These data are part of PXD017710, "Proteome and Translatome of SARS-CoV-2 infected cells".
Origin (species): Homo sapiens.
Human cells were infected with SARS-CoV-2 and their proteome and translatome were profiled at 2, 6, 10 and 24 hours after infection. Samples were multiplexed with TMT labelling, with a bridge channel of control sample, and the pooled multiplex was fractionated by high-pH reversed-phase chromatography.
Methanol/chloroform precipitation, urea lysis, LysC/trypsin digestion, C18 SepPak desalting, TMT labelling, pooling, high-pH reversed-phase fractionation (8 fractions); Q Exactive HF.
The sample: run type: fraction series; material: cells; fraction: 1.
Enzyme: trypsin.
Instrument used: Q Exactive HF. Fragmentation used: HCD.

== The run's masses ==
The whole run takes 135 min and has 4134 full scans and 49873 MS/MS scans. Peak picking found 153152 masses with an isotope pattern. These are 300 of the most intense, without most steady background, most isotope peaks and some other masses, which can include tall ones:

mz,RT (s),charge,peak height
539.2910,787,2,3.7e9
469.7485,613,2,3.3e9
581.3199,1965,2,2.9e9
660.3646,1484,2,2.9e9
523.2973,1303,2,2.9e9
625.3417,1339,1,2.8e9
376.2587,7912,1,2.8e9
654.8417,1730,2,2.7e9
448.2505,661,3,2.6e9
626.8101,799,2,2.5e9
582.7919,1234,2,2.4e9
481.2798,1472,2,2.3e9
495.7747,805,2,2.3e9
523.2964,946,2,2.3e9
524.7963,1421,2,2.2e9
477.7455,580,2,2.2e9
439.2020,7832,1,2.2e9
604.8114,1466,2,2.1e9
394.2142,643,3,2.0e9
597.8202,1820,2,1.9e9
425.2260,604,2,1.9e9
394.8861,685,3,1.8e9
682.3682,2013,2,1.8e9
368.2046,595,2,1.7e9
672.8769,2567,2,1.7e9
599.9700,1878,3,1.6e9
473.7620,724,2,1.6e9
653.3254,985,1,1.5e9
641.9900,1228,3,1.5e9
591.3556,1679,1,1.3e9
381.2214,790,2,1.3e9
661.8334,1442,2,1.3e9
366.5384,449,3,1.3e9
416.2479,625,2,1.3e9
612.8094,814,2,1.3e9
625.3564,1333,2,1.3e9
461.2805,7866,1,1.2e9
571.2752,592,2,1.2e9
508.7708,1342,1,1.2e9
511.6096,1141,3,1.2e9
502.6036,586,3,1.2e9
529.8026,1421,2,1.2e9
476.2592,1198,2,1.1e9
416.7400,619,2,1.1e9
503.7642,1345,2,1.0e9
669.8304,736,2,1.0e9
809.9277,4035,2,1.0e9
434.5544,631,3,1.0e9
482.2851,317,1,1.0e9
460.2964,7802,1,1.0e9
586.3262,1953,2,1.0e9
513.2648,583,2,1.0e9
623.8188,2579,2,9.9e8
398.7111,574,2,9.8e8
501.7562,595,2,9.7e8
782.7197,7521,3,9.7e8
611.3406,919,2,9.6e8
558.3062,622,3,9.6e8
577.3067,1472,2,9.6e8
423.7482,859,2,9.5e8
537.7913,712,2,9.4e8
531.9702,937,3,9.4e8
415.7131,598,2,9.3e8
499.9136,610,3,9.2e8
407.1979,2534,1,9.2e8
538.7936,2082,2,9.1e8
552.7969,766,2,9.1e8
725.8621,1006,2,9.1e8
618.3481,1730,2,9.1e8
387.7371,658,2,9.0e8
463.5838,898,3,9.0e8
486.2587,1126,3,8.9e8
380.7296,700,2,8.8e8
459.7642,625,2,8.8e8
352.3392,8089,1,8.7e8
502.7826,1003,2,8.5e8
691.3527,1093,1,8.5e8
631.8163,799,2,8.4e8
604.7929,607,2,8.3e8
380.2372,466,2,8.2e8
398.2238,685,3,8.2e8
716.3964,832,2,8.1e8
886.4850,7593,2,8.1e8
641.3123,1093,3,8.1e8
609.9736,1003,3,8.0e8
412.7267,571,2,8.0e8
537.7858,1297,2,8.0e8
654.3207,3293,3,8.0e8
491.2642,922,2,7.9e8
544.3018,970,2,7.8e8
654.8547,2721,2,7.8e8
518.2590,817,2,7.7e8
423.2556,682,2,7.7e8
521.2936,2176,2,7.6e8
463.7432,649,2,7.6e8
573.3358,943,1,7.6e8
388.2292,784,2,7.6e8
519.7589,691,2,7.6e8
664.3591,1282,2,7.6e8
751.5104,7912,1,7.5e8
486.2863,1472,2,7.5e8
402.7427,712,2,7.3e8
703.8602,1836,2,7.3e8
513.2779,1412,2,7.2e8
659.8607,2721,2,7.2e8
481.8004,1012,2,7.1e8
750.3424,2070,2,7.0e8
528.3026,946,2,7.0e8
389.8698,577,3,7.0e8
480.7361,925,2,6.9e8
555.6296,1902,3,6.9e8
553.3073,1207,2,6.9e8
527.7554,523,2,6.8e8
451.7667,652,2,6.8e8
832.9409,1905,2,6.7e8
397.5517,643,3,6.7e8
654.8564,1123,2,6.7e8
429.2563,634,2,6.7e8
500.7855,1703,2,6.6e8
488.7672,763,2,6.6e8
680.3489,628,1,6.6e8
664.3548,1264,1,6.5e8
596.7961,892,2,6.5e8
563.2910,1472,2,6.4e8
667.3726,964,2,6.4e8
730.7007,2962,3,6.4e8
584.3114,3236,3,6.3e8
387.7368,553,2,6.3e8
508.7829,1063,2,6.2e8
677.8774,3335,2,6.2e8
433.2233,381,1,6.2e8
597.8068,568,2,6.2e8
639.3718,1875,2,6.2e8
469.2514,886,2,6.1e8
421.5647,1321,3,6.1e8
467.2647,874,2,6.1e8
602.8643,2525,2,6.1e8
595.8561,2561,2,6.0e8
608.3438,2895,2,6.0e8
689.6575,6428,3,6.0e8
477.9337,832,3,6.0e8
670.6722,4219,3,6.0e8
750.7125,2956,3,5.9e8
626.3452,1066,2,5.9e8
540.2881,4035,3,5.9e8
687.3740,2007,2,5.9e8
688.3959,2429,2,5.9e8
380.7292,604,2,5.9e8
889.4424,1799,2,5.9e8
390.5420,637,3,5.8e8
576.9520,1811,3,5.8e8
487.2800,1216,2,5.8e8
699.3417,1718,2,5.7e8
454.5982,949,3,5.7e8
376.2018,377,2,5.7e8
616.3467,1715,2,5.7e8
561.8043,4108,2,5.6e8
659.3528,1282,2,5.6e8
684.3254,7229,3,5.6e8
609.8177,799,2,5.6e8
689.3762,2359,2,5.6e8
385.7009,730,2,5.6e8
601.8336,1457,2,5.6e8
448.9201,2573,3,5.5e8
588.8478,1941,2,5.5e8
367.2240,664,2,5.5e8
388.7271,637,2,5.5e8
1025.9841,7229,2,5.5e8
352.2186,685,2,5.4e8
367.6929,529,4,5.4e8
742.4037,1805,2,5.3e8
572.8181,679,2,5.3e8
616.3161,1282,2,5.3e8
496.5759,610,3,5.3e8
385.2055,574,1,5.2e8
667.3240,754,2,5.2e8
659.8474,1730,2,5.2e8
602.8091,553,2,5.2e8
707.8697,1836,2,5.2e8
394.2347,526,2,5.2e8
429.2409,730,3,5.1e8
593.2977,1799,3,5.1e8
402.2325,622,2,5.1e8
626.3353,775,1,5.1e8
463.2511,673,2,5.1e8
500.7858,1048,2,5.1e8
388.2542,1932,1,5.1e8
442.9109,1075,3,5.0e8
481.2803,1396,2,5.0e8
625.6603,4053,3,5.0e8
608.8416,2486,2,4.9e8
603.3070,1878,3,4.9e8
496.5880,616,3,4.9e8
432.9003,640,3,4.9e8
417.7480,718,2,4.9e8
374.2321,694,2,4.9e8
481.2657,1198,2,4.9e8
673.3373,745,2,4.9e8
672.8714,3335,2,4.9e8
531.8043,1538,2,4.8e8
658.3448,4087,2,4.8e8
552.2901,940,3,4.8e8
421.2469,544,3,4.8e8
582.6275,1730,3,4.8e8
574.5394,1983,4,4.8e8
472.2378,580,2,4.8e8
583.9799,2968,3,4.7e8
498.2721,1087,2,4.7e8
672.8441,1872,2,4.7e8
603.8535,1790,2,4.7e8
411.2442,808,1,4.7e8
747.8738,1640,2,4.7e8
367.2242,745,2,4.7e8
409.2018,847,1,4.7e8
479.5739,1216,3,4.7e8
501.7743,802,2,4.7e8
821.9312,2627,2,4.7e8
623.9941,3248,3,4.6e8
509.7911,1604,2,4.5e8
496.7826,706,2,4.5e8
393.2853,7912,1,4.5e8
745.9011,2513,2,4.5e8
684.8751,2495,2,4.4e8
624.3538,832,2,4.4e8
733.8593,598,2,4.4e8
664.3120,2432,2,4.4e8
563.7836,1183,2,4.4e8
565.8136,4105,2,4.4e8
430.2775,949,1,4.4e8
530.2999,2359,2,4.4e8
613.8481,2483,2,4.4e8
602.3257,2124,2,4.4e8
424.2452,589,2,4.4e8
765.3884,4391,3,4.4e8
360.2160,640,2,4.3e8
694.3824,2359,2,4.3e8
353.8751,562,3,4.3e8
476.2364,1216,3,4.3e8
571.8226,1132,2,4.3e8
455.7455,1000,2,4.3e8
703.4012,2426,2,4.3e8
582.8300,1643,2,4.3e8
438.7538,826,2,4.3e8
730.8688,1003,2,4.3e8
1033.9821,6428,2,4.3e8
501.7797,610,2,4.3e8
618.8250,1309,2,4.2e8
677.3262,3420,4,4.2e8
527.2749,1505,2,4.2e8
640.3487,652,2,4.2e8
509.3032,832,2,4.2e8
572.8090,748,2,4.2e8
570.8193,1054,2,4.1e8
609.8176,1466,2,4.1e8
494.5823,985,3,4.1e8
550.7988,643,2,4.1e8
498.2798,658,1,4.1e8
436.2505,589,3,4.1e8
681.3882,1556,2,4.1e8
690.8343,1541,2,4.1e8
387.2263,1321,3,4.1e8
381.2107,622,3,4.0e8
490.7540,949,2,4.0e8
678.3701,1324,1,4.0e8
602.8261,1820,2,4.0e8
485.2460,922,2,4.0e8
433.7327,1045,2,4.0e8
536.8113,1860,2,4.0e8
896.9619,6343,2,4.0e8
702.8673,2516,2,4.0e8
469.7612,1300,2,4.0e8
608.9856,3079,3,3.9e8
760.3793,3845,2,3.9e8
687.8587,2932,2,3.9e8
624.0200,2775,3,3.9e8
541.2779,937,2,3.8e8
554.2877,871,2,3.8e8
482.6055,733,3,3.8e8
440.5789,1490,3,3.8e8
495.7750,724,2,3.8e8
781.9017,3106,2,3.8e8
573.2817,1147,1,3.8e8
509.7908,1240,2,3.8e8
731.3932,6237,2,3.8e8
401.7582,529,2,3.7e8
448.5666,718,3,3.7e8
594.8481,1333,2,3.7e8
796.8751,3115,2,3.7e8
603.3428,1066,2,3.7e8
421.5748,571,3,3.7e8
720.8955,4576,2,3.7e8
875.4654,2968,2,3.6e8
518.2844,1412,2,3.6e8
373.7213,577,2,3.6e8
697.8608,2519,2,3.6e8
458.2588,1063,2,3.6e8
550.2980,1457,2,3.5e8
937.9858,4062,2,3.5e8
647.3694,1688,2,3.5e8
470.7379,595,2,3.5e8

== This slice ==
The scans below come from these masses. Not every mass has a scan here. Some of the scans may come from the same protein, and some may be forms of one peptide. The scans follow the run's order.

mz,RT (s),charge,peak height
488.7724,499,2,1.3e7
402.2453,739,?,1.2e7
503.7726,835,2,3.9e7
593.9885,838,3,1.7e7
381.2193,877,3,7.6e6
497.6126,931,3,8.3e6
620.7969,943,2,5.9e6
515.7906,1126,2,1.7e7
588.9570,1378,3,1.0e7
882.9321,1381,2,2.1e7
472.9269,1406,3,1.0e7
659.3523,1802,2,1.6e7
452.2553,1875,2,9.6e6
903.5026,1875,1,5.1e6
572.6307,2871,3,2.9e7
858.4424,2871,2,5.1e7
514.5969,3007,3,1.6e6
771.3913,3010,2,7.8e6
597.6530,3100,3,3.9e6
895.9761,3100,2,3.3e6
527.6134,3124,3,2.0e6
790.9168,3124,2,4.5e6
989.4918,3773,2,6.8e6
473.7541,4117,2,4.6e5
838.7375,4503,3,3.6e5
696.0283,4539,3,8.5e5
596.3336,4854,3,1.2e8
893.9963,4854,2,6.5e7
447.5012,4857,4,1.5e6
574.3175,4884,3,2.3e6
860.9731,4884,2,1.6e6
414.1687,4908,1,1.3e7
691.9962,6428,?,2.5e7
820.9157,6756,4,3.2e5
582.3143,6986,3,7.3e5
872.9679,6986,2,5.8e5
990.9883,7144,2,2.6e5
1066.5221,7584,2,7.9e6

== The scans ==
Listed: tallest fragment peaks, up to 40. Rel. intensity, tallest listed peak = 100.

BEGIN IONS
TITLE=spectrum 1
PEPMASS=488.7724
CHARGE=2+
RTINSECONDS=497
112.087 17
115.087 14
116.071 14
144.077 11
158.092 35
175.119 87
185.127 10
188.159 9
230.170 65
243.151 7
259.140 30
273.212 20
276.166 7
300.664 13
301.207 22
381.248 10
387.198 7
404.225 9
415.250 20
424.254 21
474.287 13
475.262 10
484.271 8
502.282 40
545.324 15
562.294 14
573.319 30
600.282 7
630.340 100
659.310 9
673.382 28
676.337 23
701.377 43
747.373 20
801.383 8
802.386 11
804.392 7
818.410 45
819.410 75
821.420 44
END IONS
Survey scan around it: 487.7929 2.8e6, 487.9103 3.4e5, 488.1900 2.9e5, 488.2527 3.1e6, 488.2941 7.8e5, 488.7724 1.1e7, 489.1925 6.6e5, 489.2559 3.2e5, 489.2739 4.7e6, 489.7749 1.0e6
Suggested sequence: [+229.1629]-ANSAGATR
How sure: very strong
Could also be: nothing close
From: Gelsolin (GSN, P06396)
Peak assignments: immonium R-NH3 (112.09), y1-NH3 (158.09), y1 (175.12), tag ion (230.17), y2-NH3 (259.14), a1 (273.21), y2 (276.17), b1 (301.21), y4-NH3 (387.20), y4 (404.23), b2 (415.25), a3 (474.29), y5 (475.26), b3-H2O (484.27), b3 (502.28), a4 (545.32), y6 (562.29), b4 (573.32), b5 (630.34), y7-NH3 (659.31), a6 (673.38), y7 (676.34), b6 (701.38)

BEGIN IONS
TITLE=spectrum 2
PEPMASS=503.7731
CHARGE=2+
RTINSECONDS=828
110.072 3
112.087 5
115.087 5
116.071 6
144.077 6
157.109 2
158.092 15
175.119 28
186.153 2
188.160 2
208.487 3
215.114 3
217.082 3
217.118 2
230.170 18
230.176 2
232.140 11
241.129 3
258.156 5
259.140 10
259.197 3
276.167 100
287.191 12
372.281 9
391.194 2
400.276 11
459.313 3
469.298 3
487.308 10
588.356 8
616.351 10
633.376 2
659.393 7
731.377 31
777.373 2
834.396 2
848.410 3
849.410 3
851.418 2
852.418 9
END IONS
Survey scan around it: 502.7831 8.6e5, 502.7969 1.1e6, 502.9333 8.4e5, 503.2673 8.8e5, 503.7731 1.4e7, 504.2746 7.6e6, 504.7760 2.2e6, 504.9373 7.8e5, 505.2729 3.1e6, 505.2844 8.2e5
Suggested sequence: [+229.1629]-GLSEDTR
How sure: very strong
Could also be: nothing close
From: PHD finger protein 6 (PHF6, Q8IWS0)
Peak assignments: immonium R-NH3 (112.09), y1-H2O (157.11), y1-NH3 (158.09), y1 (175.12), int(SE) (217.08), tag ion (230.17), y2-H2O (258.16), y2-NH3 (259.14), a1 (259.20), y2 (276.17), b1 (287.19), a2 (372.28), y3 (391.19), b2 (400.28), a3 (459.31), b3-H2O (469.30), b3 (487.31), a4 (588.36), b4 (616.35), b5 (731.38)

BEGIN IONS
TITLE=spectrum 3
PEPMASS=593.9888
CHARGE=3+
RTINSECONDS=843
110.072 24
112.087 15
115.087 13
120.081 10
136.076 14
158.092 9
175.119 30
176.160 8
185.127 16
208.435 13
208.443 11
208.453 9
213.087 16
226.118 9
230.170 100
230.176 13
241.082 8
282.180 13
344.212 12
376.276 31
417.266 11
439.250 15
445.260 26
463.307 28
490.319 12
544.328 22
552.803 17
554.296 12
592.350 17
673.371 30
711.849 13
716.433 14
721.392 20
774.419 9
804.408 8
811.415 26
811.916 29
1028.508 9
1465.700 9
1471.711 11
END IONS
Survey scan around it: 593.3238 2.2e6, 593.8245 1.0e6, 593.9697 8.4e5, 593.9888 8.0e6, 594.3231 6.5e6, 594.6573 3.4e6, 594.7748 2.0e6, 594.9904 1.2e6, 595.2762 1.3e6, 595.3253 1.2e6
Suggested sequence: [+229.1629]-NTVETEREESK[+229.1629]
How sure: very strong
Could also be: nothing close
From: Golgin subfamily B member 1 (GOLGB1, Q14789)
Peak assignments: immonium R-NH3 (112.09), tag ion (230.17), b1 (344.21), y1 (376.28), a2 (417.27), y5++ (439.25), b2 (445.26), y2 (463.31), b3 (544.33), y7++ (554.30), y3 (592.35), b4 (673.37), y4 (721.39), b5 (774.42)

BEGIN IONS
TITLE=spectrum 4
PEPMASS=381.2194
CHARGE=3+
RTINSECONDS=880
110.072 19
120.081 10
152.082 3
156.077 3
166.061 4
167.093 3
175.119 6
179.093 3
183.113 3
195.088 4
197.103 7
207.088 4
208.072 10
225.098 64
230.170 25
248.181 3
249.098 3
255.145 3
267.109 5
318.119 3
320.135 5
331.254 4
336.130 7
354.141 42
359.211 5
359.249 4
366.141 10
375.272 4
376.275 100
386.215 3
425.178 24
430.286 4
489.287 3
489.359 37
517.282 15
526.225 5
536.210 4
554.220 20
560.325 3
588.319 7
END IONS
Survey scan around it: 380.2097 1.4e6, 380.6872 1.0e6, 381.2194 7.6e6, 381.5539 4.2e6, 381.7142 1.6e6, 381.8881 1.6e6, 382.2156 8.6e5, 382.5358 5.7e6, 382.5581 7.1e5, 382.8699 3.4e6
Suggested sequence: SHEAEVLK[+229.1629]
How sure: very strong
Could also be: nothing close
From: Stathmin (STMN1, P16949)
Peak assignments: immonium H (110.07), a2 (197.10), b2-H2O (207.09), b2 (225.10), tag ion (230.17), int(HE-H2O) (249.10), int(HE) (267.11), b3-H2O (336.13), b3 (354.14), y1-NH3 (359.25), y1 (376.28), b4 (425.18), y2 (489.36), a5 (526.23), b5-H2O (536.21), b5 (554.22)

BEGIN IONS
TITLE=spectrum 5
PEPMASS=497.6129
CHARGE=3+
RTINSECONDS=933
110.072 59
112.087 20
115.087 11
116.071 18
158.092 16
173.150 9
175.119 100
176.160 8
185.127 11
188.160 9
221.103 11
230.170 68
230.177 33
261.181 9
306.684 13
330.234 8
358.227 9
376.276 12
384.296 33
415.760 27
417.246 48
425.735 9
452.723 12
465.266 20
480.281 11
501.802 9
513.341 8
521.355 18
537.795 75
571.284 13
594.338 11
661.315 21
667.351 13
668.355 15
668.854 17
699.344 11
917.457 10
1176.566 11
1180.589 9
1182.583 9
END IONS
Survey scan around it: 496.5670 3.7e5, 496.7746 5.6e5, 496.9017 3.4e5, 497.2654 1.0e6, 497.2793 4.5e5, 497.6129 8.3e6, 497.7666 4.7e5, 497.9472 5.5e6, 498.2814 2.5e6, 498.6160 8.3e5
Suggested sequence: [+229.1629]-QK[+229.1629]DEDLER
How sure: very strong
Could also be: nothing close
From: Golgin subfamily B member 1 (GOLGB1, Q14789)
Peak assignments: immonium R-NH3 (112.09), y1-NH3 (158.09), y1 (175.12), tag ion (230.17), a1 (330.23), b1 (358.23), b3++ (415.76), y3 (417.25), b4++ (480.28), b5++ (537.80), b6++ (594.34), y5 (661.32)

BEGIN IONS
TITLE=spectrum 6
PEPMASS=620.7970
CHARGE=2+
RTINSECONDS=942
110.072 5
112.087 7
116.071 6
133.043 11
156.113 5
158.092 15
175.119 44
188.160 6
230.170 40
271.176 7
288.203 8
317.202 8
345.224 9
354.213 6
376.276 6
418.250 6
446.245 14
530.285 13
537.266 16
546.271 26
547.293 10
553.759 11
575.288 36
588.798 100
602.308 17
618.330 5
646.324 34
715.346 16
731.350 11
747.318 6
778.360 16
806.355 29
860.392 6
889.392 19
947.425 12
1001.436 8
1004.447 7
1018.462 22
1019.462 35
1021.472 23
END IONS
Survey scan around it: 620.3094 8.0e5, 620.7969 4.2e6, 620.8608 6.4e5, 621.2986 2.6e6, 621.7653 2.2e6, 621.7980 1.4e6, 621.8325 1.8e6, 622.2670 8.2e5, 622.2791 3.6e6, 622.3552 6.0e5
Suggested sequence: [+229.1629]-SEEAC[+57.0215]M[+15.9949]LR
How sure: very strong
Could also be: nothing close
From: Kunitz-type protease inhibitor 2 (SPINT2, O43291)
Peak assignments: immonium R-NH3 (112.09), immonium C(cam) (133.04), y1-NH3 (158.09), y1 (175.12), tag ion (230.17), y2-NH3 (271.18), y2 (288.20), b1 (317.20), a2 (418.25), b2 (446.25), a3 (547.29), b3 (575.29), prec-CH4SO++ (588.80), y5-CH4SO (602.31), a4 (618.33), b4 (646.32), y6-CH4SO (731.35), a5 (778.36), b5 (806.36), y7-CH4SO (860.39), b6-CH4SO (889.39)

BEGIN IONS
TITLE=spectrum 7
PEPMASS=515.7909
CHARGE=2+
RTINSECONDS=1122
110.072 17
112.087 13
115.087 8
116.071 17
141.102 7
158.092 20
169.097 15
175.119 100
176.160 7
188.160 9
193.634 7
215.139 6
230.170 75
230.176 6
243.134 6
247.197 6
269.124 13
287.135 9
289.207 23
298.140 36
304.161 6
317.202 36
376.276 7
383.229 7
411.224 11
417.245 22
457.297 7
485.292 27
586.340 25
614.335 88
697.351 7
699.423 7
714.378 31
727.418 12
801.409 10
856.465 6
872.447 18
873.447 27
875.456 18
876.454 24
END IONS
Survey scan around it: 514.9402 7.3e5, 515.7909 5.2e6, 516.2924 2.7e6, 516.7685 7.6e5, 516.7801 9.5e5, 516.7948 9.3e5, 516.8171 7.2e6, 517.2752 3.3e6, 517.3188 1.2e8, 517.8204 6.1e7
Suggested sequence: [+229.1629]-SPAEIER
How sure: very strong
Could also be: nothing close
From: Xaa-Pro aminopeptidase 3 (XPNPEP3, Q9NQH7)
Peak assignments: immonium R-NH3 (112.09), int(PA-CO) (141.10), y1-NH3 (158.09), int(PA) (169.10), y1 (175.12), int(EI-CO) (215.14), tag ion (230.17), int(EI) (243.13), y2-NH3 (287.14), a1 (289.21), int(PAE) (298.14), y2 (304.16), b1 (317.20), int(PAEI) (411.22), y3 (417.25), a3 (457.30), b3 (485.29), a4 (586.34), b4 (614.34), y6-NH3 (697.35), a5 (699.42), y6 (714.38), b5 (727.42), b6 (856.47)

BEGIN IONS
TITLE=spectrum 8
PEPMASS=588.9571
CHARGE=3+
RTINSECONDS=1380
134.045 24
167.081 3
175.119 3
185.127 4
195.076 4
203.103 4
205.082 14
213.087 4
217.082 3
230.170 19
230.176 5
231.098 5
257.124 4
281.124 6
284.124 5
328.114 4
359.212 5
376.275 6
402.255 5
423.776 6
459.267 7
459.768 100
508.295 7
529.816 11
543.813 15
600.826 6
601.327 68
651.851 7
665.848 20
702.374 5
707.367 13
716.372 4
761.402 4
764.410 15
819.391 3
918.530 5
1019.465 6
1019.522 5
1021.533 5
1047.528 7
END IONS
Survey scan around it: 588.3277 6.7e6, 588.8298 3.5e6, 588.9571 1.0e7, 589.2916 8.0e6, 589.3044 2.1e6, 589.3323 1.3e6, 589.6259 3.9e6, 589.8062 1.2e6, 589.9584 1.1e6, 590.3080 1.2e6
Suggested sequence: [+229.1629]-ESK[+229.1629]DPADETEAD
How sure: very strong
Could also be: nothing close
From: Stathmin (STMN1, P16949)
Peak assignments: y1 (134.05), int(ET-CO) (203.10), y2 (205.08), int(DP) (213.09), tag ion (230.17), int(ET) (231.10), int(DPA) (284.12), b1 (359.21), b3++ (402.26), b4++ (459.77), b5++ (508.30), b6++ (543.81), b7++ (601.33), b8++ (665.85), b9-H2O++ (707.37), b9++ (716.37), b4 (918.53)

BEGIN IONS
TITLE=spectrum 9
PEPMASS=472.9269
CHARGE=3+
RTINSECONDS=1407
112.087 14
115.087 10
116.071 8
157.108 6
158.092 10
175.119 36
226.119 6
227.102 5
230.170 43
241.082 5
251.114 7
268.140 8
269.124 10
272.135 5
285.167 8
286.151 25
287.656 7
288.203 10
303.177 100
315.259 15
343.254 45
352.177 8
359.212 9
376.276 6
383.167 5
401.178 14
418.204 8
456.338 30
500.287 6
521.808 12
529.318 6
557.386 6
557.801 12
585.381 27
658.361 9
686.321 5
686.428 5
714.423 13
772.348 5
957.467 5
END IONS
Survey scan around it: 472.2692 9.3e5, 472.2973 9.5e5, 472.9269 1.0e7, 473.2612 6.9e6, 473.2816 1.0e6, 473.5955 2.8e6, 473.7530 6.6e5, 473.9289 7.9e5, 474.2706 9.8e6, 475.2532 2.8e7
Suggested sequence: [+229.1629]-LLEEERDQR
How sure: very strong
Could also be: nothing close
From: Golgin subfamily B member 1 (GOLGB1, Q14789)
Peak assignments: immonium R-NH3 (112.09), y1-H2O (157.11), y1-NH3 (158.09), y1 (175.12), tag ion (230.17), int(RD) (272.14), y2-H2O (285.17), y2-NH3 (286.15), y4++ (287.66), y2 (303.18), a1 (315.26), b1 (343.25), y5++ (352.18), y3-NH3 (401.18), y3 (418.20), b2 (456.34), b6++ (500.29), a3 (557.39), b7++ (557.80), b3 (585.38), y5-NH3 (686.32), a4 (686.43), b4 (714.42)

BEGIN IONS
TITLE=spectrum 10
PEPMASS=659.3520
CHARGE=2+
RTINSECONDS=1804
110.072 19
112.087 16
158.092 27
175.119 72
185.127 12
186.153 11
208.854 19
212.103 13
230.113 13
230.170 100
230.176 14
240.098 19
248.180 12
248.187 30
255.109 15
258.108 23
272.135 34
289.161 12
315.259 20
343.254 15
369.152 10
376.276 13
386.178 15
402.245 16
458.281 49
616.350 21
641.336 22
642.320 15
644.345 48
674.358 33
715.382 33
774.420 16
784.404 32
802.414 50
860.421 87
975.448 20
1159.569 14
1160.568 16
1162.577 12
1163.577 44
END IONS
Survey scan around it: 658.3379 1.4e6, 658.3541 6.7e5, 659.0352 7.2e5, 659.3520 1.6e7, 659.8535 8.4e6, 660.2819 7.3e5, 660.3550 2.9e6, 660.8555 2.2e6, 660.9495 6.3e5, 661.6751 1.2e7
Suggested sequence: [+229.1629]-LDGEASINNR
How sure: very strong
Could also be: nothing close
From: Activator of 90 kDa heat shock protein ATPase homolog 1 (AHSA1, O95433)
Peak assignments: immonium R-NH3 (112.09), y1-NH3 (158.09), y1 (175.12), tag ion (230.17), int(GEA-H2O) (240.10), int(GEA) (258.11), y2-NH3 (272.14), y2 (289.16), a1 (315.26), b1 (343.25), y3-NH3 (386.18), b2 (458.28), a4 (616.35), b4 (644.35), y6 (674.36), b5 (715.38), a6 (774.42), b6-H2O (784.40), b6 (802.41), y8 (860.42), y9 (975.45)

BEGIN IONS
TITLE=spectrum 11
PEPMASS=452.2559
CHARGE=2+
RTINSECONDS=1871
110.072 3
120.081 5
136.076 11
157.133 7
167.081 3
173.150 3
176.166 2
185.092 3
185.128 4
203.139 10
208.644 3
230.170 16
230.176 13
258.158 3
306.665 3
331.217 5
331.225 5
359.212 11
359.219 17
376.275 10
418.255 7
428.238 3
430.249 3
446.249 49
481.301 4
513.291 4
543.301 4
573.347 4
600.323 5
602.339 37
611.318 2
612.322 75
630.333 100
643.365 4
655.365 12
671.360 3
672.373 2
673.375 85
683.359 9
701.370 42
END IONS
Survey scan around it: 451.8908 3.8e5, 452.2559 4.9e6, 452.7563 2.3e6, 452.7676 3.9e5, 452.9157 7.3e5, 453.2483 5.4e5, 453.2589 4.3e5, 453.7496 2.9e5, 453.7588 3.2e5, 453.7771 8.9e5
Suggested sequence: [+229.1629]-ESPSAIA
How sure: strong
Could also be: nothing close
From: Equilibrative nucleobase transporter 1 (SLC43A3, Q8NBI5)
Peak assignments: int(SP-H2O) (167.08), int(SP) (185.09), y2-H2O (185.13), y2 (203.14), tag ion (230.17), a1 (331.22), b1 (359.21), a2 (418.26), b2-H2O (428.24), b2 (446.25), b3 (543.30), a4 (602.34), b4-H2O (612.32), b4 (630.33), a5 (673.38), b5-H2O (683.36), b5 (701.37)

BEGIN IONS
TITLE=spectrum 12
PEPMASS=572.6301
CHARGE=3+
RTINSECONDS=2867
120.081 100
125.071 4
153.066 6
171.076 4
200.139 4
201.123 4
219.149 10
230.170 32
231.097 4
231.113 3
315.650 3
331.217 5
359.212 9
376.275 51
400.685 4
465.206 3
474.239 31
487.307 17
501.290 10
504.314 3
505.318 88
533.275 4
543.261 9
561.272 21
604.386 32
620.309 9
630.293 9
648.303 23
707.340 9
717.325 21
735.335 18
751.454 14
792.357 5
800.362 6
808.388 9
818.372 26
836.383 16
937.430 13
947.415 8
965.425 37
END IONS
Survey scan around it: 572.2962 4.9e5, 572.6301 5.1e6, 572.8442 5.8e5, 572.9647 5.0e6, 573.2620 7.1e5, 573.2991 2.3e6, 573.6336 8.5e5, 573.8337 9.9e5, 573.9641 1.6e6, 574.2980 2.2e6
Suggested sequence: [+229.1629]-EDSSSTEFVEK[+229.1629]
How sure: very strong
Could also be: nothing close
From: Sorting nexin-2 (SNX2, O60749)
Peak assignments: immonium F (120.08), tag ion (230.17), int(TE) (231.10), a1 (331.22), b1 (359.21), y1 (376.28), b2 (474.24), y2-H2O (487.31), y2 (505.32), a3 (533.28), b3-H2O (543.26), b3 (561.27), y3 (604.39), a4 (620.31), b4-H2O (630.29), b4 (648.30), a5 (707.34), b5-H2O (717.33), b5 (735.34), y4 (751.45), a6 (808.39), b6-H2O (818.37), b6 (836.38), a7 (937.43), b7-H2O (947.42), b7 (965.43)

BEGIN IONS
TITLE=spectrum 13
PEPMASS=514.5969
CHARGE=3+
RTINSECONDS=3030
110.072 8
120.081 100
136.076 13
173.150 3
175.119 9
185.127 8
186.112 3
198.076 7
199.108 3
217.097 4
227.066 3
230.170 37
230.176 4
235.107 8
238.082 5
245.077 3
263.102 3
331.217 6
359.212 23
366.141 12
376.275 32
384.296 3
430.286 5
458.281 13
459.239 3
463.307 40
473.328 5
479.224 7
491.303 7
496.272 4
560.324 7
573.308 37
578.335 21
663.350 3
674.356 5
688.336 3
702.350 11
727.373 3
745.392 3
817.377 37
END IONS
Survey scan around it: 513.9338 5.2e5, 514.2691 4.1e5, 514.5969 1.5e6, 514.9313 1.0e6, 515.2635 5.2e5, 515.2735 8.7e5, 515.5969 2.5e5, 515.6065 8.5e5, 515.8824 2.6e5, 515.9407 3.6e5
Suggested sequence: [+229.1629]-EVDEDFDSK[+229.1629]
How sure: very strong
Could also be: nothing close
From: EF-hand domain-containing protein D2 (EFHD2, Q96C19)
Peak assignments: immonium F (120.08), int(DE-H2O) (227.07), tag ion (230.17), int(DF-CO) (235.11), int(DE) (245.08), int(DF) (263.10), a1 (331.22), b1 (359.21), y1 (376.28), a2 (430.29), b2 (458.28), y2 (463.31), y3-H2O (560.32), b3 (573.31), y3 (578.34), a4 (674.36), b4 (702.35), b5 (817.38)

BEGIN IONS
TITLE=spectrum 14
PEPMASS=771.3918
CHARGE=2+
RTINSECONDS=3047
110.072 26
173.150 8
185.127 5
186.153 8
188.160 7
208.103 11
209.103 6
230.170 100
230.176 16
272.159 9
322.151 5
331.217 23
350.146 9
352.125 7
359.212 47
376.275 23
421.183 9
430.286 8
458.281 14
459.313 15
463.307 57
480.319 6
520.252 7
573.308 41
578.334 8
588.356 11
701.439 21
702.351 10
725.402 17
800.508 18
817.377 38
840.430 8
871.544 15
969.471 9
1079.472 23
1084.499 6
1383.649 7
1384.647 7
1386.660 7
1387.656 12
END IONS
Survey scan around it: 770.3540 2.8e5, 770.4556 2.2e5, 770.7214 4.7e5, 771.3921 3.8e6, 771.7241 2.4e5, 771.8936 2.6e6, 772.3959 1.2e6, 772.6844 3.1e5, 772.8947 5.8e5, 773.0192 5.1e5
Same neutral mass as scan 13, at another charge and at about the same time. The peaks in common include that scan's b1, b2, b3, b4, b5, y1, y2 and y3.
Suggested sequence: [+229.1629]-EVDEDFDSK[+229.1629]
How sure: very strong
Could also be: nothing close
From: EF-hand domain-containing protein D2 (EFHD2, Q96C19)
Peak assignments: tag ion (230.17), a1 (331.22), b1 (359.21), y1 (376.28), a2 (430.29), b2 (458.28), y2 (463.31), b3 (573.31), y3 (578.33), b4 (702.35), y4 (725.40), b5 (817.38), y5 (840.43), y6 (969.47), b7 (1079.47), y7 (1084.50)

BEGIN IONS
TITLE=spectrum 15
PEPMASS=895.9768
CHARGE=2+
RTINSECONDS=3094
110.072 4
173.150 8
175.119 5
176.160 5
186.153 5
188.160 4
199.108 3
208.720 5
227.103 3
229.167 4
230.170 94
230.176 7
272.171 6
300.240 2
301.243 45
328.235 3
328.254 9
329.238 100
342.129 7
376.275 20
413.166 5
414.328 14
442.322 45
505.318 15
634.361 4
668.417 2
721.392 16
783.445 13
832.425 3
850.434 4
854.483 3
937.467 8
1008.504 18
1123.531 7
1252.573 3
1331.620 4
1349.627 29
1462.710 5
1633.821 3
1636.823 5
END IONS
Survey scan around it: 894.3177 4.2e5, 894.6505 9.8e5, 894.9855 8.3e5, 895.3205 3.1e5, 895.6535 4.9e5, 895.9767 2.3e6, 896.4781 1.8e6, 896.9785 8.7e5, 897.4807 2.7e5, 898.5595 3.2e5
Suggested sequence: [+229.1629]-VIPEDASESEEK[+229.1629]
How sure: very strong
Could also be: nothing close
From: Activity-dependent neuroprotector homeobox protein (ADNP, Q9H2P0)
Peak assignments: int(PE-CO) (199.11), int(PE) (227.10), tag ion (230.17), a1 (301.24), b1 (329.24), int(PED) (342.13), y1 (376.28), int(PEDA) (413.17), a2 (414.33), b2 (442.32), y2 (505.32), y3 (634.36), b4 (668.42), y4 (721.39), b5 (783.45), y5-H2O (832.43), y5 (850.43), b6 (854.48), y6 (937.47), y7 (1008.50), y8 (1123.53), y9 (1252.57), y10-H2O (1331.62), y10 (1349.63), y11 (1462.71)

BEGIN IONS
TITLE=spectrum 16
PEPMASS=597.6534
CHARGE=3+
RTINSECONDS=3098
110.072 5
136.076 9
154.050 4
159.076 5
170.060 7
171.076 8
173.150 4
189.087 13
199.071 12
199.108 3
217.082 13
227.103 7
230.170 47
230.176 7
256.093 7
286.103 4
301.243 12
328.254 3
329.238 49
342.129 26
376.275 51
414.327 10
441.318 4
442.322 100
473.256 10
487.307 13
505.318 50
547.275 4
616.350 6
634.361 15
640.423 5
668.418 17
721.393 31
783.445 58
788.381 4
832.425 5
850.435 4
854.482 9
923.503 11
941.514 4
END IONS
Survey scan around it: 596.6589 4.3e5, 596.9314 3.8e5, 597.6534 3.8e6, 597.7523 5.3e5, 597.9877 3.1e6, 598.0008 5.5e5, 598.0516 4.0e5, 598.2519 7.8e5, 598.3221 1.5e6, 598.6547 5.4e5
The same neutral mass as scan 15, in a different charge state and at about the same time. The peaks in common include scan 15's b4, b5, b6, y1, y2, y3, y4 and y5.
Suggested sequence: [+229.1629]-VIPEDASESEEK[+229.1629]
How sure: very strong
Could also be: nothing close
From: Activity-dependent neuroprotector homeobox protein (ADNP, Q9H2P0)
Peak assignments: int(AS) (159.08), int(SE-CO) (189.09), int(SE-H2O) (199.07), int(PE-CO) (199.11), int(SE) (217.08), int(PE) (227.10), tag ion (230.17), a1 (301.24), b1 (329.24), int(PED) (342.13), y1 (376.28), a2 (414.33), b2 (442.32), y2-H2O (487.31), y2 (505.32), y3-H2O (616.35), y3 (634.36), a4 (640.42), b4 (668.42), y4 (721.39), b5 (783.45), y5-H2O (832.43), y5 (850.44), b6 (854.48), b7-H2O (923.50), b7 (941.51)

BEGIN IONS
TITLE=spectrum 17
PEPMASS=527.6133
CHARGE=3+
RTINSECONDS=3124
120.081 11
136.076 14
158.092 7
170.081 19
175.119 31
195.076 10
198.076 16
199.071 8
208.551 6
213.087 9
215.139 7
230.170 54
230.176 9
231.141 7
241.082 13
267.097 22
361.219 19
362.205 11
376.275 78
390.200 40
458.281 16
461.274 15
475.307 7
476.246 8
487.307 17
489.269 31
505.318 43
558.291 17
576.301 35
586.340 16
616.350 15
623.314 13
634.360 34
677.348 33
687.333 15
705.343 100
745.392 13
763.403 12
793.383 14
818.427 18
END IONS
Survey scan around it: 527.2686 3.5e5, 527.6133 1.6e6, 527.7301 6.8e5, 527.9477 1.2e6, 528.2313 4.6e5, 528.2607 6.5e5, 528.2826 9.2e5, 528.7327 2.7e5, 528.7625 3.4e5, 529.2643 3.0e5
Suggested sequence: [+229.1629]-C[+57.0215]VSELEEEK[+229.1629]
How sure: very strong
Could also be: nothing close
From: Golgin subfamily B member 1 (GOLGB1, Q14789)
Peak assignments: tag ion (230.17), a1 (362.21), y1 (376.28), b1 (390.20), a2 (461.27), y2-H2O (487.31), b2 (489.27), y2 (505.32), b3-H2O (558.29), b3 (576.30), y3-H2O (616.35), y3 (634.36), a4 (677.35), b4-H2O (687.33), b4 (705.34), y4-H2O (745.39), y4 (763.40), b5 (818.43)

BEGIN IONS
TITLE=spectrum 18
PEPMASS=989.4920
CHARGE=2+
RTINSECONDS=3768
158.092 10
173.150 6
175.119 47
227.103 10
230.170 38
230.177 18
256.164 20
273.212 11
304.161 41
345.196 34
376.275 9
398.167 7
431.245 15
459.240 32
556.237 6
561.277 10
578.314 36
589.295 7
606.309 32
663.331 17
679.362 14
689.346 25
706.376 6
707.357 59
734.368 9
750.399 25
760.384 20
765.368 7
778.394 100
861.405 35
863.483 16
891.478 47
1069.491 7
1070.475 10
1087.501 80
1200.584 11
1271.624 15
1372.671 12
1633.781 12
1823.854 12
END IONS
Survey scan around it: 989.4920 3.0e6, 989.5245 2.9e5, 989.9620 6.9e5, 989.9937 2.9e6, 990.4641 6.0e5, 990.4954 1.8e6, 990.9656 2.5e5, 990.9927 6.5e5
Suggested sequence: [+229.1629]-DNFTAIPEGTNGVEER
How sure: very strong
Could also be: nothing close
From: Isoform LCRMP-4 of Dihydropyrimidinase-related protein 3 (DPYSL3, Q14195-2) (or a close relative)
Peak assignments: y1-NH3 (158.09), y1 (175.12), int(PE) (227.10), tag ion (230.17), y2 (304.16), b1 (345.20), a2 (431.25), b2 (459.24), int(PEGTNG) (556.24), a3 (578.31), y5 (589.30), b3 (606.31), a4 (679.36), b4-H2O (689.35), b4 (707.36), a5 (750.40), b5 (778.39), y8 (861.41), a6 (863.48), b6 (891.48), y10-H2O (1069.49), y10-NH3 (1070.48), y10 (1087.50), y11 (1200.58), y12 (1271.62), y13 (1372.67), y15 (1633.78)

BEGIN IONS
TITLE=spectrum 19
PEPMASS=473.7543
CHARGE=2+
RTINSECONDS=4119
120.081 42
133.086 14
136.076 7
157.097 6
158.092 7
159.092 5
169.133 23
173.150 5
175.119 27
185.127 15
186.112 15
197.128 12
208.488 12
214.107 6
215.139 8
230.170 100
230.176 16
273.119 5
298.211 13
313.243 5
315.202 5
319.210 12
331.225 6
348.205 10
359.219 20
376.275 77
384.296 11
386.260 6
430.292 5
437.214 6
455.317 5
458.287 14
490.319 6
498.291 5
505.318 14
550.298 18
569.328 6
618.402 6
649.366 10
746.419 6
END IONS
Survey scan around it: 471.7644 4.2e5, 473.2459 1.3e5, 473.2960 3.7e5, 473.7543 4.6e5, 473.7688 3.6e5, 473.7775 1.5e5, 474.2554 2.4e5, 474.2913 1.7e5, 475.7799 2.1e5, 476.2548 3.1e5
Suggested sequence: [+42.0106]-SAPVIFDR
How sure: very strong
Could also be: nothing close
From: Sorting nexin-2 (SNX2, O60749)
Peak assignments: immonium F (120.08), y1-NH3 (158.09), y1 (175.12), y2-NH3 (273.12), y3 (437.21), y4 (550.30), y5 (649.37), y6 (746.42)

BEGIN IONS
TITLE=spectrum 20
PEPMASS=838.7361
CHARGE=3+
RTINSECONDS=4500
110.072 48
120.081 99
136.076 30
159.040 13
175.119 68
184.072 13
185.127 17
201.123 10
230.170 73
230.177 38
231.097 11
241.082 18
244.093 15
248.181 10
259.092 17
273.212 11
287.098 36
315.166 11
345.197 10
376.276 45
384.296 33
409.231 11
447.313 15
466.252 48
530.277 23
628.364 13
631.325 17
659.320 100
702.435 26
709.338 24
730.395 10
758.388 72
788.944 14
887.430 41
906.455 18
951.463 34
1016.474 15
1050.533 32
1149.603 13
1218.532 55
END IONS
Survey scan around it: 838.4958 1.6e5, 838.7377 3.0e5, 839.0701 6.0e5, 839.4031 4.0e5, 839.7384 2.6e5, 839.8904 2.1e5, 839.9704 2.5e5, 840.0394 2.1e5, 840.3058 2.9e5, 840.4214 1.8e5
Suggested sequence: [+229.1629]-DGQEVEESDFVVLENEGPHR
How sure: very strong
Could also be: nothing close
From: Obscurin-like protein 1 (OBSL1, O75147)
Peak assignments: immonium H (110.07), immonium F (120.08), y1 (175.12), tag ion (230.17), int(EE-CO) (231.10), int(EE-H2O) (241.08), int(EN) (244.09), int(EE) (259.09), b1 (345.20), y3 (409.23), y4 (466.25), b3 (530.28), a4 (631.33), b4 (659.32), y6 (709.34), a5 (730.40), b5 (758.39), b6 (887.43), y8 (951.46), b7 (1016.47), y9 (1050.53), y10 (1149.60), b9 (1218.53)

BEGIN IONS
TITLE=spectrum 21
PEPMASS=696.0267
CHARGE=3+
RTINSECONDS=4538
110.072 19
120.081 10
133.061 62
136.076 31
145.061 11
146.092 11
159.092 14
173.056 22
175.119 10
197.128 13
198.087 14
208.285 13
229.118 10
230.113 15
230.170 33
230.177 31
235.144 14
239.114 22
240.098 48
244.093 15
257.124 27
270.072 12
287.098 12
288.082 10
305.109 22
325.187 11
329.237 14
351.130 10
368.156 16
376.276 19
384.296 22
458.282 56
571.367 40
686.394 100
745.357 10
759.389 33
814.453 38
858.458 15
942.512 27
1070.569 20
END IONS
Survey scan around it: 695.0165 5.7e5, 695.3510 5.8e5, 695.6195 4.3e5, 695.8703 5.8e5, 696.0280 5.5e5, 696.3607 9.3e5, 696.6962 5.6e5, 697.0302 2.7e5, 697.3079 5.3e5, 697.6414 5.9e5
Suggested sequence: [+229.1629]-VEIDQQQLTQQQLN[+0.9840]GN
How sure: strong
Could also be: [+229.1629]-VEIDQQQLTQQQLNGN[+0.9840] (very weak)
From: PHD finger protein 6 (PHF6, Q8IWS0)
Peak assignments for the first candidate: y1 (133.06), y2-NH3 (173.06), int(ID) (229.12), int(TQ) (230.11), tag ion (230.17), int(DQ) (244.09), int(QQ) (257.12), y3-H2O (287.10), y3-NH3 (288.08), y3 (305.11), b1 (329.24), b2 (458.28), b3 (571.37), b4 (686.39), b5 (814.45), b6 (942.51), b7 (1070.57)

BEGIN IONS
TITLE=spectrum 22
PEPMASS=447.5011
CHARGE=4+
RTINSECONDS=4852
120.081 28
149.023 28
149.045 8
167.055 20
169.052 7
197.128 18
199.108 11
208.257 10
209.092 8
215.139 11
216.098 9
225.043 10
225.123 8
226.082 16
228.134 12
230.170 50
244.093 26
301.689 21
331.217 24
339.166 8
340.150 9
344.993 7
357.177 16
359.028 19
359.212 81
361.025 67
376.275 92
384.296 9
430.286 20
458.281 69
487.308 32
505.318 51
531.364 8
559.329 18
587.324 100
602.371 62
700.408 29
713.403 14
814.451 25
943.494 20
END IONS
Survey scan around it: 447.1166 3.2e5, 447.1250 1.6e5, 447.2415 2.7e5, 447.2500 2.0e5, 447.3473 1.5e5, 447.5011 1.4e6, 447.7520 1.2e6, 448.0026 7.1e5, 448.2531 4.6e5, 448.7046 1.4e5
Suggested sequence: [+229.1629]-EVELNELEPEK[+229.1629]
How sure: very strong
Could also be: nothing close
From: Amino acid transporter heavy chain SLC3A2 (SLC3A2, P08195)
Peak assignments: int(NE-CO) (216.10), int(NE-H2O) (226.08), int(LN) (228.13), tag ion (230.17), int(NE) (244.09), y3++ (301.69), a1 (331.22), int(ELN-H2O) (339.17), int(ELN) (357.18), b1 (359.21), y1 (376.28), a2 (430.29), b2 (458.28), y2-H2O (487.31), y2 (505.32), a3 (559.33), b3 (587.32), y3 (602.37), b4 (700.41), y4-H2O (713.40), b5 (814.45), b6 (943.49)

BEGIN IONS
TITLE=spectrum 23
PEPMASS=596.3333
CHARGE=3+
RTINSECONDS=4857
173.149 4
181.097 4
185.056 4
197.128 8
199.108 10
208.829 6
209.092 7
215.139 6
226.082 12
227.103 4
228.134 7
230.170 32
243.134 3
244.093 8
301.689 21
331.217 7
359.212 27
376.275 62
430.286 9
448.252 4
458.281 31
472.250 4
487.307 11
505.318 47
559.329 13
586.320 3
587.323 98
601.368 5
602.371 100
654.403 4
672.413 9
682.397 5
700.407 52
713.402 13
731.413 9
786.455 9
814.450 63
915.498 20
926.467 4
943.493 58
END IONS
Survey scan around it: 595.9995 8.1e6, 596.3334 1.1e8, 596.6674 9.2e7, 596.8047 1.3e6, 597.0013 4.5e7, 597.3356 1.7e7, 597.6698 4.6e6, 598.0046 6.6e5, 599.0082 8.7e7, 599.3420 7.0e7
The same neutral mass as scan 22, at another charge and at about the same time. Recurring here: scan 22's b3, b4, b5, b6, y1, y2, y3 and y3++.
Suggested sequence: [+229.1629]-EVELNELEPEK[+229.1629]
How sure: very strong
Could also be: nothing close
From: Amino acid transporter heavy chain SLC3A2 (SLC3A2, P08195)
Peak assignments: int(EP-CO) (199.11), int(EP-H2O) (209.09), int(EL-CO) (215.14), int(NE-H2O) (226.08), int(EP) (227.10), int(LN) (228.13), tag ion (230.17), int(EL) (243.13), int(NE) (244.09), y3++ (301.69), a1 (331.22), b1 (359.21), y1 (376.28), a2 (430.29), b2 (458.28), y2-H2O (487.31), y2 (505.32), a3 (559.33), b3 (587.32), y3 (602.37), a4 (672.41), b4-H2O (682.40), b4 (700.41), y4-H2O (713.40), y4 (731.41), a5 (786.46), b5 (814.45), a6 (915.50), b6-NH3 (926.47), b6 (943.49)

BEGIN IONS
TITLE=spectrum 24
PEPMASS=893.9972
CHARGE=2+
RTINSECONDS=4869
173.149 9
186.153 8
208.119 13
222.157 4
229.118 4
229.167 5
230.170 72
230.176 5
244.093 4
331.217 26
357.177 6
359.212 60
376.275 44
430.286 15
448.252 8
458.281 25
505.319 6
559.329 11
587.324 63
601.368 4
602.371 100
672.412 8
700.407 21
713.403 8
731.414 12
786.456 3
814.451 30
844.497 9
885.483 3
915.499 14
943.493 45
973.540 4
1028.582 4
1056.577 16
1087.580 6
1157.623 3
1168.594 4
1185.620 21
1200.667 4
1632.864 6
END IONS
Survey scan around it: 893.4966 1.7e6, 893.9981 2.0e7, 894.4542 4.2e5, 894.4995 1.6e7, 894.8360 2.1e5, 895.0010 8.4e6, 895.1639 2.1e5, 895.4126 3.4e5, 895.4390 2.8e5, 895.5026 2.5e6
The same neutral mass as scan 23, in a different charge state and at about the same time. Shared peaks include scan 23's b3, b4, b5, b6, y1, y2, y3 and y4.
Suggested sequence: [+229.1629]-EVELNELEPEK[+229.1629]
How sure: very strong
Could also be: nothing close
From: Amino acid transporter heavy chain SLC3A2 (SLC3A2, P08195)
Peak assignments: int(VE) (229.12), tag ion (230.17), int(NE) (244.09), a1 (331.22), int(ELN) (357.18), b1 (359.21), y1 (376.28), a2 (430.29), b2 (458.28), y2 (505.32), a3 (559.33), b3 (587.32), y3 (602.37), a4 (672.41), b4 (700.41), y4-H2O (713.40), y4 (731.41), a5 (786.46), b5 (814.45), y5 (844.50), prec-NH3++ (885.48), a6 (915.50), b6 (943.49), y6 (973.54), a7 (1028.58), b7 (1056.58), y7 (1087.58), a8 (1157.62), b8-NH3 (1168.59), b8 (1185.62), y8 (1200.67)

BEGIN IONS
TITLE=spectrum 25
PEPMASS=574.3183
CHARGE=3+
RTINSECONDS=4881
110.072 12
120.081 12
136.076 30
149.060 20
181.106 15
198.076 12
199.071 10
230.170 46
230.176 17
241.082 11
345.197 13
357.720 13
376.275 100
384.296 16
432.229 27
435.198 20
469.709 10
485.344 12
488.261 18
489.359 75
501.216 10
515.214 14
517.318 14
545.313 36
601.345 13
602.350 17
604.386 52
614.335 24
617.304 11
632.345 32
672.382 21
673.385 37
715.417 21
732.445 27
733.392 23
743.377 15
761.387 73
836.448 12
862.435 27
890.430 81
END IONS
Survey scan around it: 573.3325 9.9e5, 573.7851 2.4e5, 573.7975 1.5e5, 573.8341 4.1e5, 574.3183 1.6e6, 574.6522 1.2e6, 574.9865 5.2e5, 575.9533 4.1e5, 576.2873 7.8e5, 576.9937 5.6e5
Suggested sequence: [+229.1629]-DSLSEEVQDLK[+229.1629]
How sure: very strong
Could also be: nothing close
From: Golgin subfamily B member 1 (GOLGB1, Q14789)
Peak assignments: tag ion (230.17), b1 (345.20), y4-H2O++ (357.72), y1 (376.28), b2 (432.23), y2 (489.36), a3 (517.32), b3 (545.31), y3 (604.39), b4-H2O (614.34), b4 (632.35), y4-NH3 (715.42), y4 (732.45), a5 (733.39), b5-H2O (743.38), b5 (761.39), a6 (862.44), b6 (890.43)

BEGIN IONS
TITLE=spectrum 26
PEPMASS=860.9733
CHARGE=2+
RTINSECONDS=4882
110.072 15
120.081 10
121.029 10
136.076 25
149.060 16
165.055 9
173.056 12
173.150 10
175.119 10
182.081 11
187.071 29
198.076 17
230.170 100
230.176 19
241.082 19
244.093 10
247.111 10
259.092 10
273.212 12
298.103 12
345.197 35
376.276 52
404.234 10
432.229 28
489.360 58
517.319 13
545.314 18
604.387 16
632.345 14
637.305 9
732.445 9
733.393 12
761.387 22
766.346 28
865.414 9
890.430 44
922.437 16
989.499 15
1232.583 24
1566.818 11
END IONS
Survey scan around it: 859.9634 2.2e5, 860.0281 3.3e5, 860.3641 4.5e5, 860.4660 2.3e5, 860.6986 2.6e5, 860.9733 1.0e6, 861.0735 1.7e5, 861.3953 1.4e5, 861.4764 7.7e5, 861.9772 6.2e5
Same neutral mass as scan 25, in a different charge state and at about the same time. Shared peaks include scan 25's b3, b4, b5, b6, y1, y2, y3 and y4.
Suggested sequence: [+229.1629]-DSLSEEVQDLK[+229.1629]
How sure: very strong
Could also be: nothing close
From: Golgin subfamily B member 1 (GOLGB1, Q14789)
Peak assignments: tag ion (230.17), int(EE-H2O) (241.08), int(QD) (244.09), int(EE) (259.09), b1 (345.20), y1 (376.28), a2 (404.23), b2 (432.23), y2 (489.36), a3 (517.32), b3 (545.31), y3 (604.39), b4 (632.35), y4 (732.45), a5 (733.39), b5 (761.39), b6 (890.43), b7 (989.50), b9 (1232.58)

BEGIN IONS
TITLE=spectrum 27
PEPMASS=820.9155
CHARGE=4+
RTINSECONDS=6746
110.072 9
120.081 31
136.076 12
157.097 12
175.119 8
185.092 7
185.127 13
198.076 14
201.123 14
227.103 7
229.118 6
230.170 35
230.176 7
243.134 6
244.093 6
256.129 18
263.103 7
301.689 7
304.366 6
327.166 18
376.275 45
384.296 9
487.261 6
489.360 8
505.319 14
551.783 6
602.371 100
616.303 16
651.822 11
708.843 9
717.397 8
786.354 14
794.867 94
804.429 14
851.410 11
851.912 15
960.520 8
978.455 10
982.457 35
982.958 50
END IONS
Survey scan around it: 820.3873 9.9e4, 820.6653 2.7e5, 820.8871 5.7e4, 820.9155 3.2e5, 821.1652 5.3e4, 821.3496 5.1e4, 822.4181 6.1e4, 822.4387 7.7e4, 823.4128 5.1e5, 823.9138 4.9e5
Suggested sequence: [+229.1629]-SREEIEEEANGDIFDIEIGVSDPEK[+229.1629] with an M+2 precursor
How sure: very strong
Could also be: nothing close
From: Sorting nexin-2 (SNX2, O60749)
Peak assignments: immonium F (120.08), int(GV) (157.10), int(DI-CO) (201.12), int(PE) (227.10), int(DI) (229.12), tag ion (230.17), int(EI) (243.13), int(FD) (263.10), y3++ (301.69), y1 (376.28), b6++ (487.26), y2 (505.32), b7++ (551.78), y3 (602.37), b8++ (616.30), b9++ (651.82), b10++ (708.84), y4 (717.40), b12-NH3++ (786.35), b12++ (794.87), y5 (804.43), b13++ (851.41), b13++ 13C (851.91), y7 (960.52), b15++ (982.46), b15++ 13C (982.96)

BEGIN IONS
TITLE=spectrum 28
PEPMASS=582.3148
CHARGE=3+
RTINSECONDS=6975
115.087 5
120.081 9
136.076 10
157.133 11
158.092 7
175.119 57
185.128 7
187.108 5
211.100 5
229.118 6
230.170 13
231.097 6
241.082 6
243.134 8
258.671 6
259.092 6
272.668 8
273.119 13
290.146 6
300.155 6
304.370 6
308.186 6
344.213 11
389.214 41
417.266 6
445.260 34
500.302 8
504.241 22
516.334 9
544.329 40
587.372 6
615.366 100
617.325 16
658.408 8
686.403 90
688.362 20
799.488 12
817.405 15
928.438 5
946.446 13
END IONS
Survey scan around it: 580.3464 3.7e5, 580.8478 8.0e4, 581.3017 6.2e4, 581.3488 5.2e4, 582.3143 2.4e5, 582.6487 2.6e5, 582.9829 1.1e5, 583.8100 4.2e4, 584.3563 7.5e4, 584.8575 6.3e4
Suggested sequence: [+229.1629]-NTVAAIEEALDVDR
How sure: very strong
Could also be: nothing close
From: Arf-GAP with SH3 domain, ANK repeat and PH domain-containing protein 2 (ASAP2, O43150)
Peak assignments: int(AI-CO) (157.13), y1-NH3 (158.09), y1 (175.12), int(AI) (185.13), int(LD) (229.12), tag ion (230.17), int(EE-CO) (231.10), int(EE-H2O) (241.08), int(IE) (243.13), int(EE) (259.09), y2-NH3 (273.12), y2 (290.15), int(ALD) (300.16), b1 (344.21), y3 (389.21), a2 (417.27), b2 (445.26), y4 (504.24), a3 (516.33), b3 (544.33), a4 (587.37), b4 (615.37), y5 (617.33), a5 (658.41), b5 (686.40), y6 (688.36), b6 (799.49), y7 (817.41), y8-H2O (928.44), y8 (946.45)

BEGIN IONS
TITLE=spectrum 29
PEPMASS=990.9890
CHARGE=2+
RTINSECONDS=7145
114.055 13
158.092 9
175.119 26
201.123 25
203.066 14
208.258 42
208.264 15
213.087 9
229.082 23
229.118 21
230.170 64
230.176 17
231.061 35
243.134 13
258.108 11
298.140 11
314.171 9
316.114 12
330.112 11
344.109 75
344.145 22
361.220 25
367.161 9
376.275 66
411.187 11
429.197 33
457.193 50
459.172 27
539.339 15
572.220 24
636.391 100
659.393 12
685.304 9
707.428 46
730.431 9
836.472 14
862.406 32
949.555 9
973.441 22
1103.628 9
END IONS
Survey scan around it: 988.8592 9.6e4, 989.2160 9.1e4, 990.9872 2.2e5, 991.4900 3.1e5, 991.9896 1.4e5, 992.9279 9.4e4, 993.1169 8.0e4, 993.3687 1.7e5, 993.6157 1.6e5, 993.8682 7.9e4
Suggested sequence: [+42.0106]-ADDIDIEAM[+15.9949]LEAPYK[+229.1629]
How sure: very strong
Could also be: nothing close
From: RNA-binding protein 39 (RBM39, Q14498)
Peak assignments: b1 (114.06), int(DI-CO) (201.12), int(DD-CO) (203.07), b2 (229.08), int(DI) (229.12), tag ion (230.17), int(DD) (231.06), int(IE) (243.13), int(EAP) (298.14), int(IEA) (314.17), a3 (316.11), b3 (344.11), int(DDI) (344.15), y1 (376.28), a4 (429.20), b4 (457.19), int(DDID) (459.17), y2 (539.34), b5 (572.22), y3 (636.39), b6 (685.30), y4 (707.43), y5 (836.47), y6 (949.56), y8-CH4SO (1103.63)

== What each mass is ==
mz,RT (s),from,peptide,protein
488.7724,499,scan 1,[+229.1629]-ANSAGATR,GSN
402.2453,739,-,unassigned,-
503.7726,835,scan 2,[+229.1629]-GLSEDTR,PHF6
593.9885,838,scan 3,[+229.1629]-NTVETEREESK[+229.1629],GOLGB1
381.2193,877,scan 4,SHEAEVLK[+229.1629],STMN1
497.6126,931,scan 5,[+229.1629]-QK[+229.1629]DEDLER,GOLGB1
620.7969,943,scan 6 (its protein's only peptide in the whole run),[+229.1629]-SEEAC[+57.0215]M[+15.9949]LR,SPINT2 (rests on one peptide)
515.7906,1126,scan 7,[+229.1629]-SPAEIER,XPNPEP3
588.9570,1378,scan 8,[+229.1629]-ESK[+229.1629]DPADETEAD,STMN1
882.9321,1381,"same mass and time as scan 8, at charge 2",[+229.1629]-ESK[+229.1629]DPADETEAD,STMN1
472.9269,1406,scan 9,[+229.1629]-LLEEERDQR,GOLGB1
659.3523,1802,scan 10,[+229.1629]-LDGEASINNR,AHSA1
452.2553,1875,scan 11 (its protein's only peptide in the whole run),[+229.1629]-ESPSAIA,SLC43A3 (rests on one peptide)
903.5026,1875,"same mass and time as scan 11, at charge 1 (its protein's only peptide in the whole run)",[+229.1629]-ESPSAIA,SLC43A3 (rests on one peptide)
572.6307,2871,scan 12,[+229.1629]-EDSSSTEFVEK[+229.1629],SNX2
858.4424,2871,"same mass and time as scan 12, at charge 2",[+229.1629]-EDSSSTEFVEK[+229.1629],SNX2
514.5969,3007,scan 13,[+229.1629]-EVDEDFDSK[+229.1629],EFHD2
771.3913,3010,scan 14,[+229.1629]-EVDEDFDSK[+229.1629],EFHD2
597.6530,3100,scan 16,[+229.1629]-VIPEDASESEEK[+229.1629],ADNP
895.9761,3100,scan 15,[+229.1629]-VIPEDASESEEK[+229.1629],ADNP
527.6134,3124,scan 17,[+229.1629]-C[+57.0215]VSELEEEK[+229.1629],GOLGB1
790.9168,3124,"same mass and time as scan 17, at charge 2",[+229.1629]-C[+57.0215]VSELEEEK[+229.1629],GOLGB1
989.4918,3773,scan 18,[+229.1629]-DNFTAIPEGTNGVEER,DPYSL3 (or a close relative)
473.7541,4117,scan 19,[+42.0106]-SAPVIFDR,SNX2
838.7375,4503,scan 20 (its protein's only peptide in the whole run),[+229.1629]-DGQEVEESDFVVLENEGPHR,OBSL1 (rests on one peptide)
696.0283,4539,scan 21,[+229.1629]-VEIDQQQLTQQQLN[+0.9840]GN (site uncertain),PHF6
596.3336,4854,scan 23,[+229.1629]-EVELNELEPEK[+229.1629],SLC3A2
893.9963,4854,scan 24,[+229.1629]-EVELNELEPEK[+229.1629],SLC3A2
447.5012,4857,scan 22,[+229.1629]-EVELNELEPEK[+229.1629],SLC3A2
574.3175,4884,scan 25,[+229.1629]-DSLSEEVQDLK[+229.1629],GOLGB1
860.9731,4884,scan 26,[+229.1629]-DSLSEEVQDLK[+229.1629],GOLGB1
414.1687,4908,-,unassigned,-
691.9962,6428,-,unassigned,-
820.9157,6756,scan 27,[+229.1629]-SREEIEEEANGDIFDIEIGVSDPEK[+229.1629] with an M+2 precursor,SNX2
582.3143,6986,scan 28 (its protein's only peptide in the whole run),[+229.1629]-NTVAAIEEALDVDR,ASAP2 (rests on one peptide)
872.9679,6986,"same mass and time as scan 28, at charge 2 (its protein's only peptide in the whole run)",[+229.1629]-NTVAAIEEALDVDR,ASAP2 (rests on one peptide)
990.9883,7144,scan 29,[+42.0106]-ADDIDIEAM[+15.9949]LEAPYK[+229.1629],RBM39
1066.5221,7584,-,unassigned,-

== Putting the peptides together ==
- Scans 2 and 21: 2 peptides of PHD finger protein 6 (PHF6, Q8IWS0). These scans cover residues 174-180 and 350-365 of its 365 residues.
- Scans 3, 5, 9, 17, 25 and 26: 5 peptides of Golgin subfamily B member 1 (GOLGB1, Q14789). These scans cover residues 308-318, 1750-1760, 1964-1972, 2118-2125 and 3156-3164 of its 3259 residues.
- Scans 4 and 8: 2 peptides of Stathmin (STMN1, P16949). These scans cover residues 63-70 and 138-149 of its 149 residues.
- Scans 12, 19 and 27: 3 peptides of Sorting nexin-2 (SNX2, O60749). These scans cover residues 119-151 and 224-234 of its 519 residues.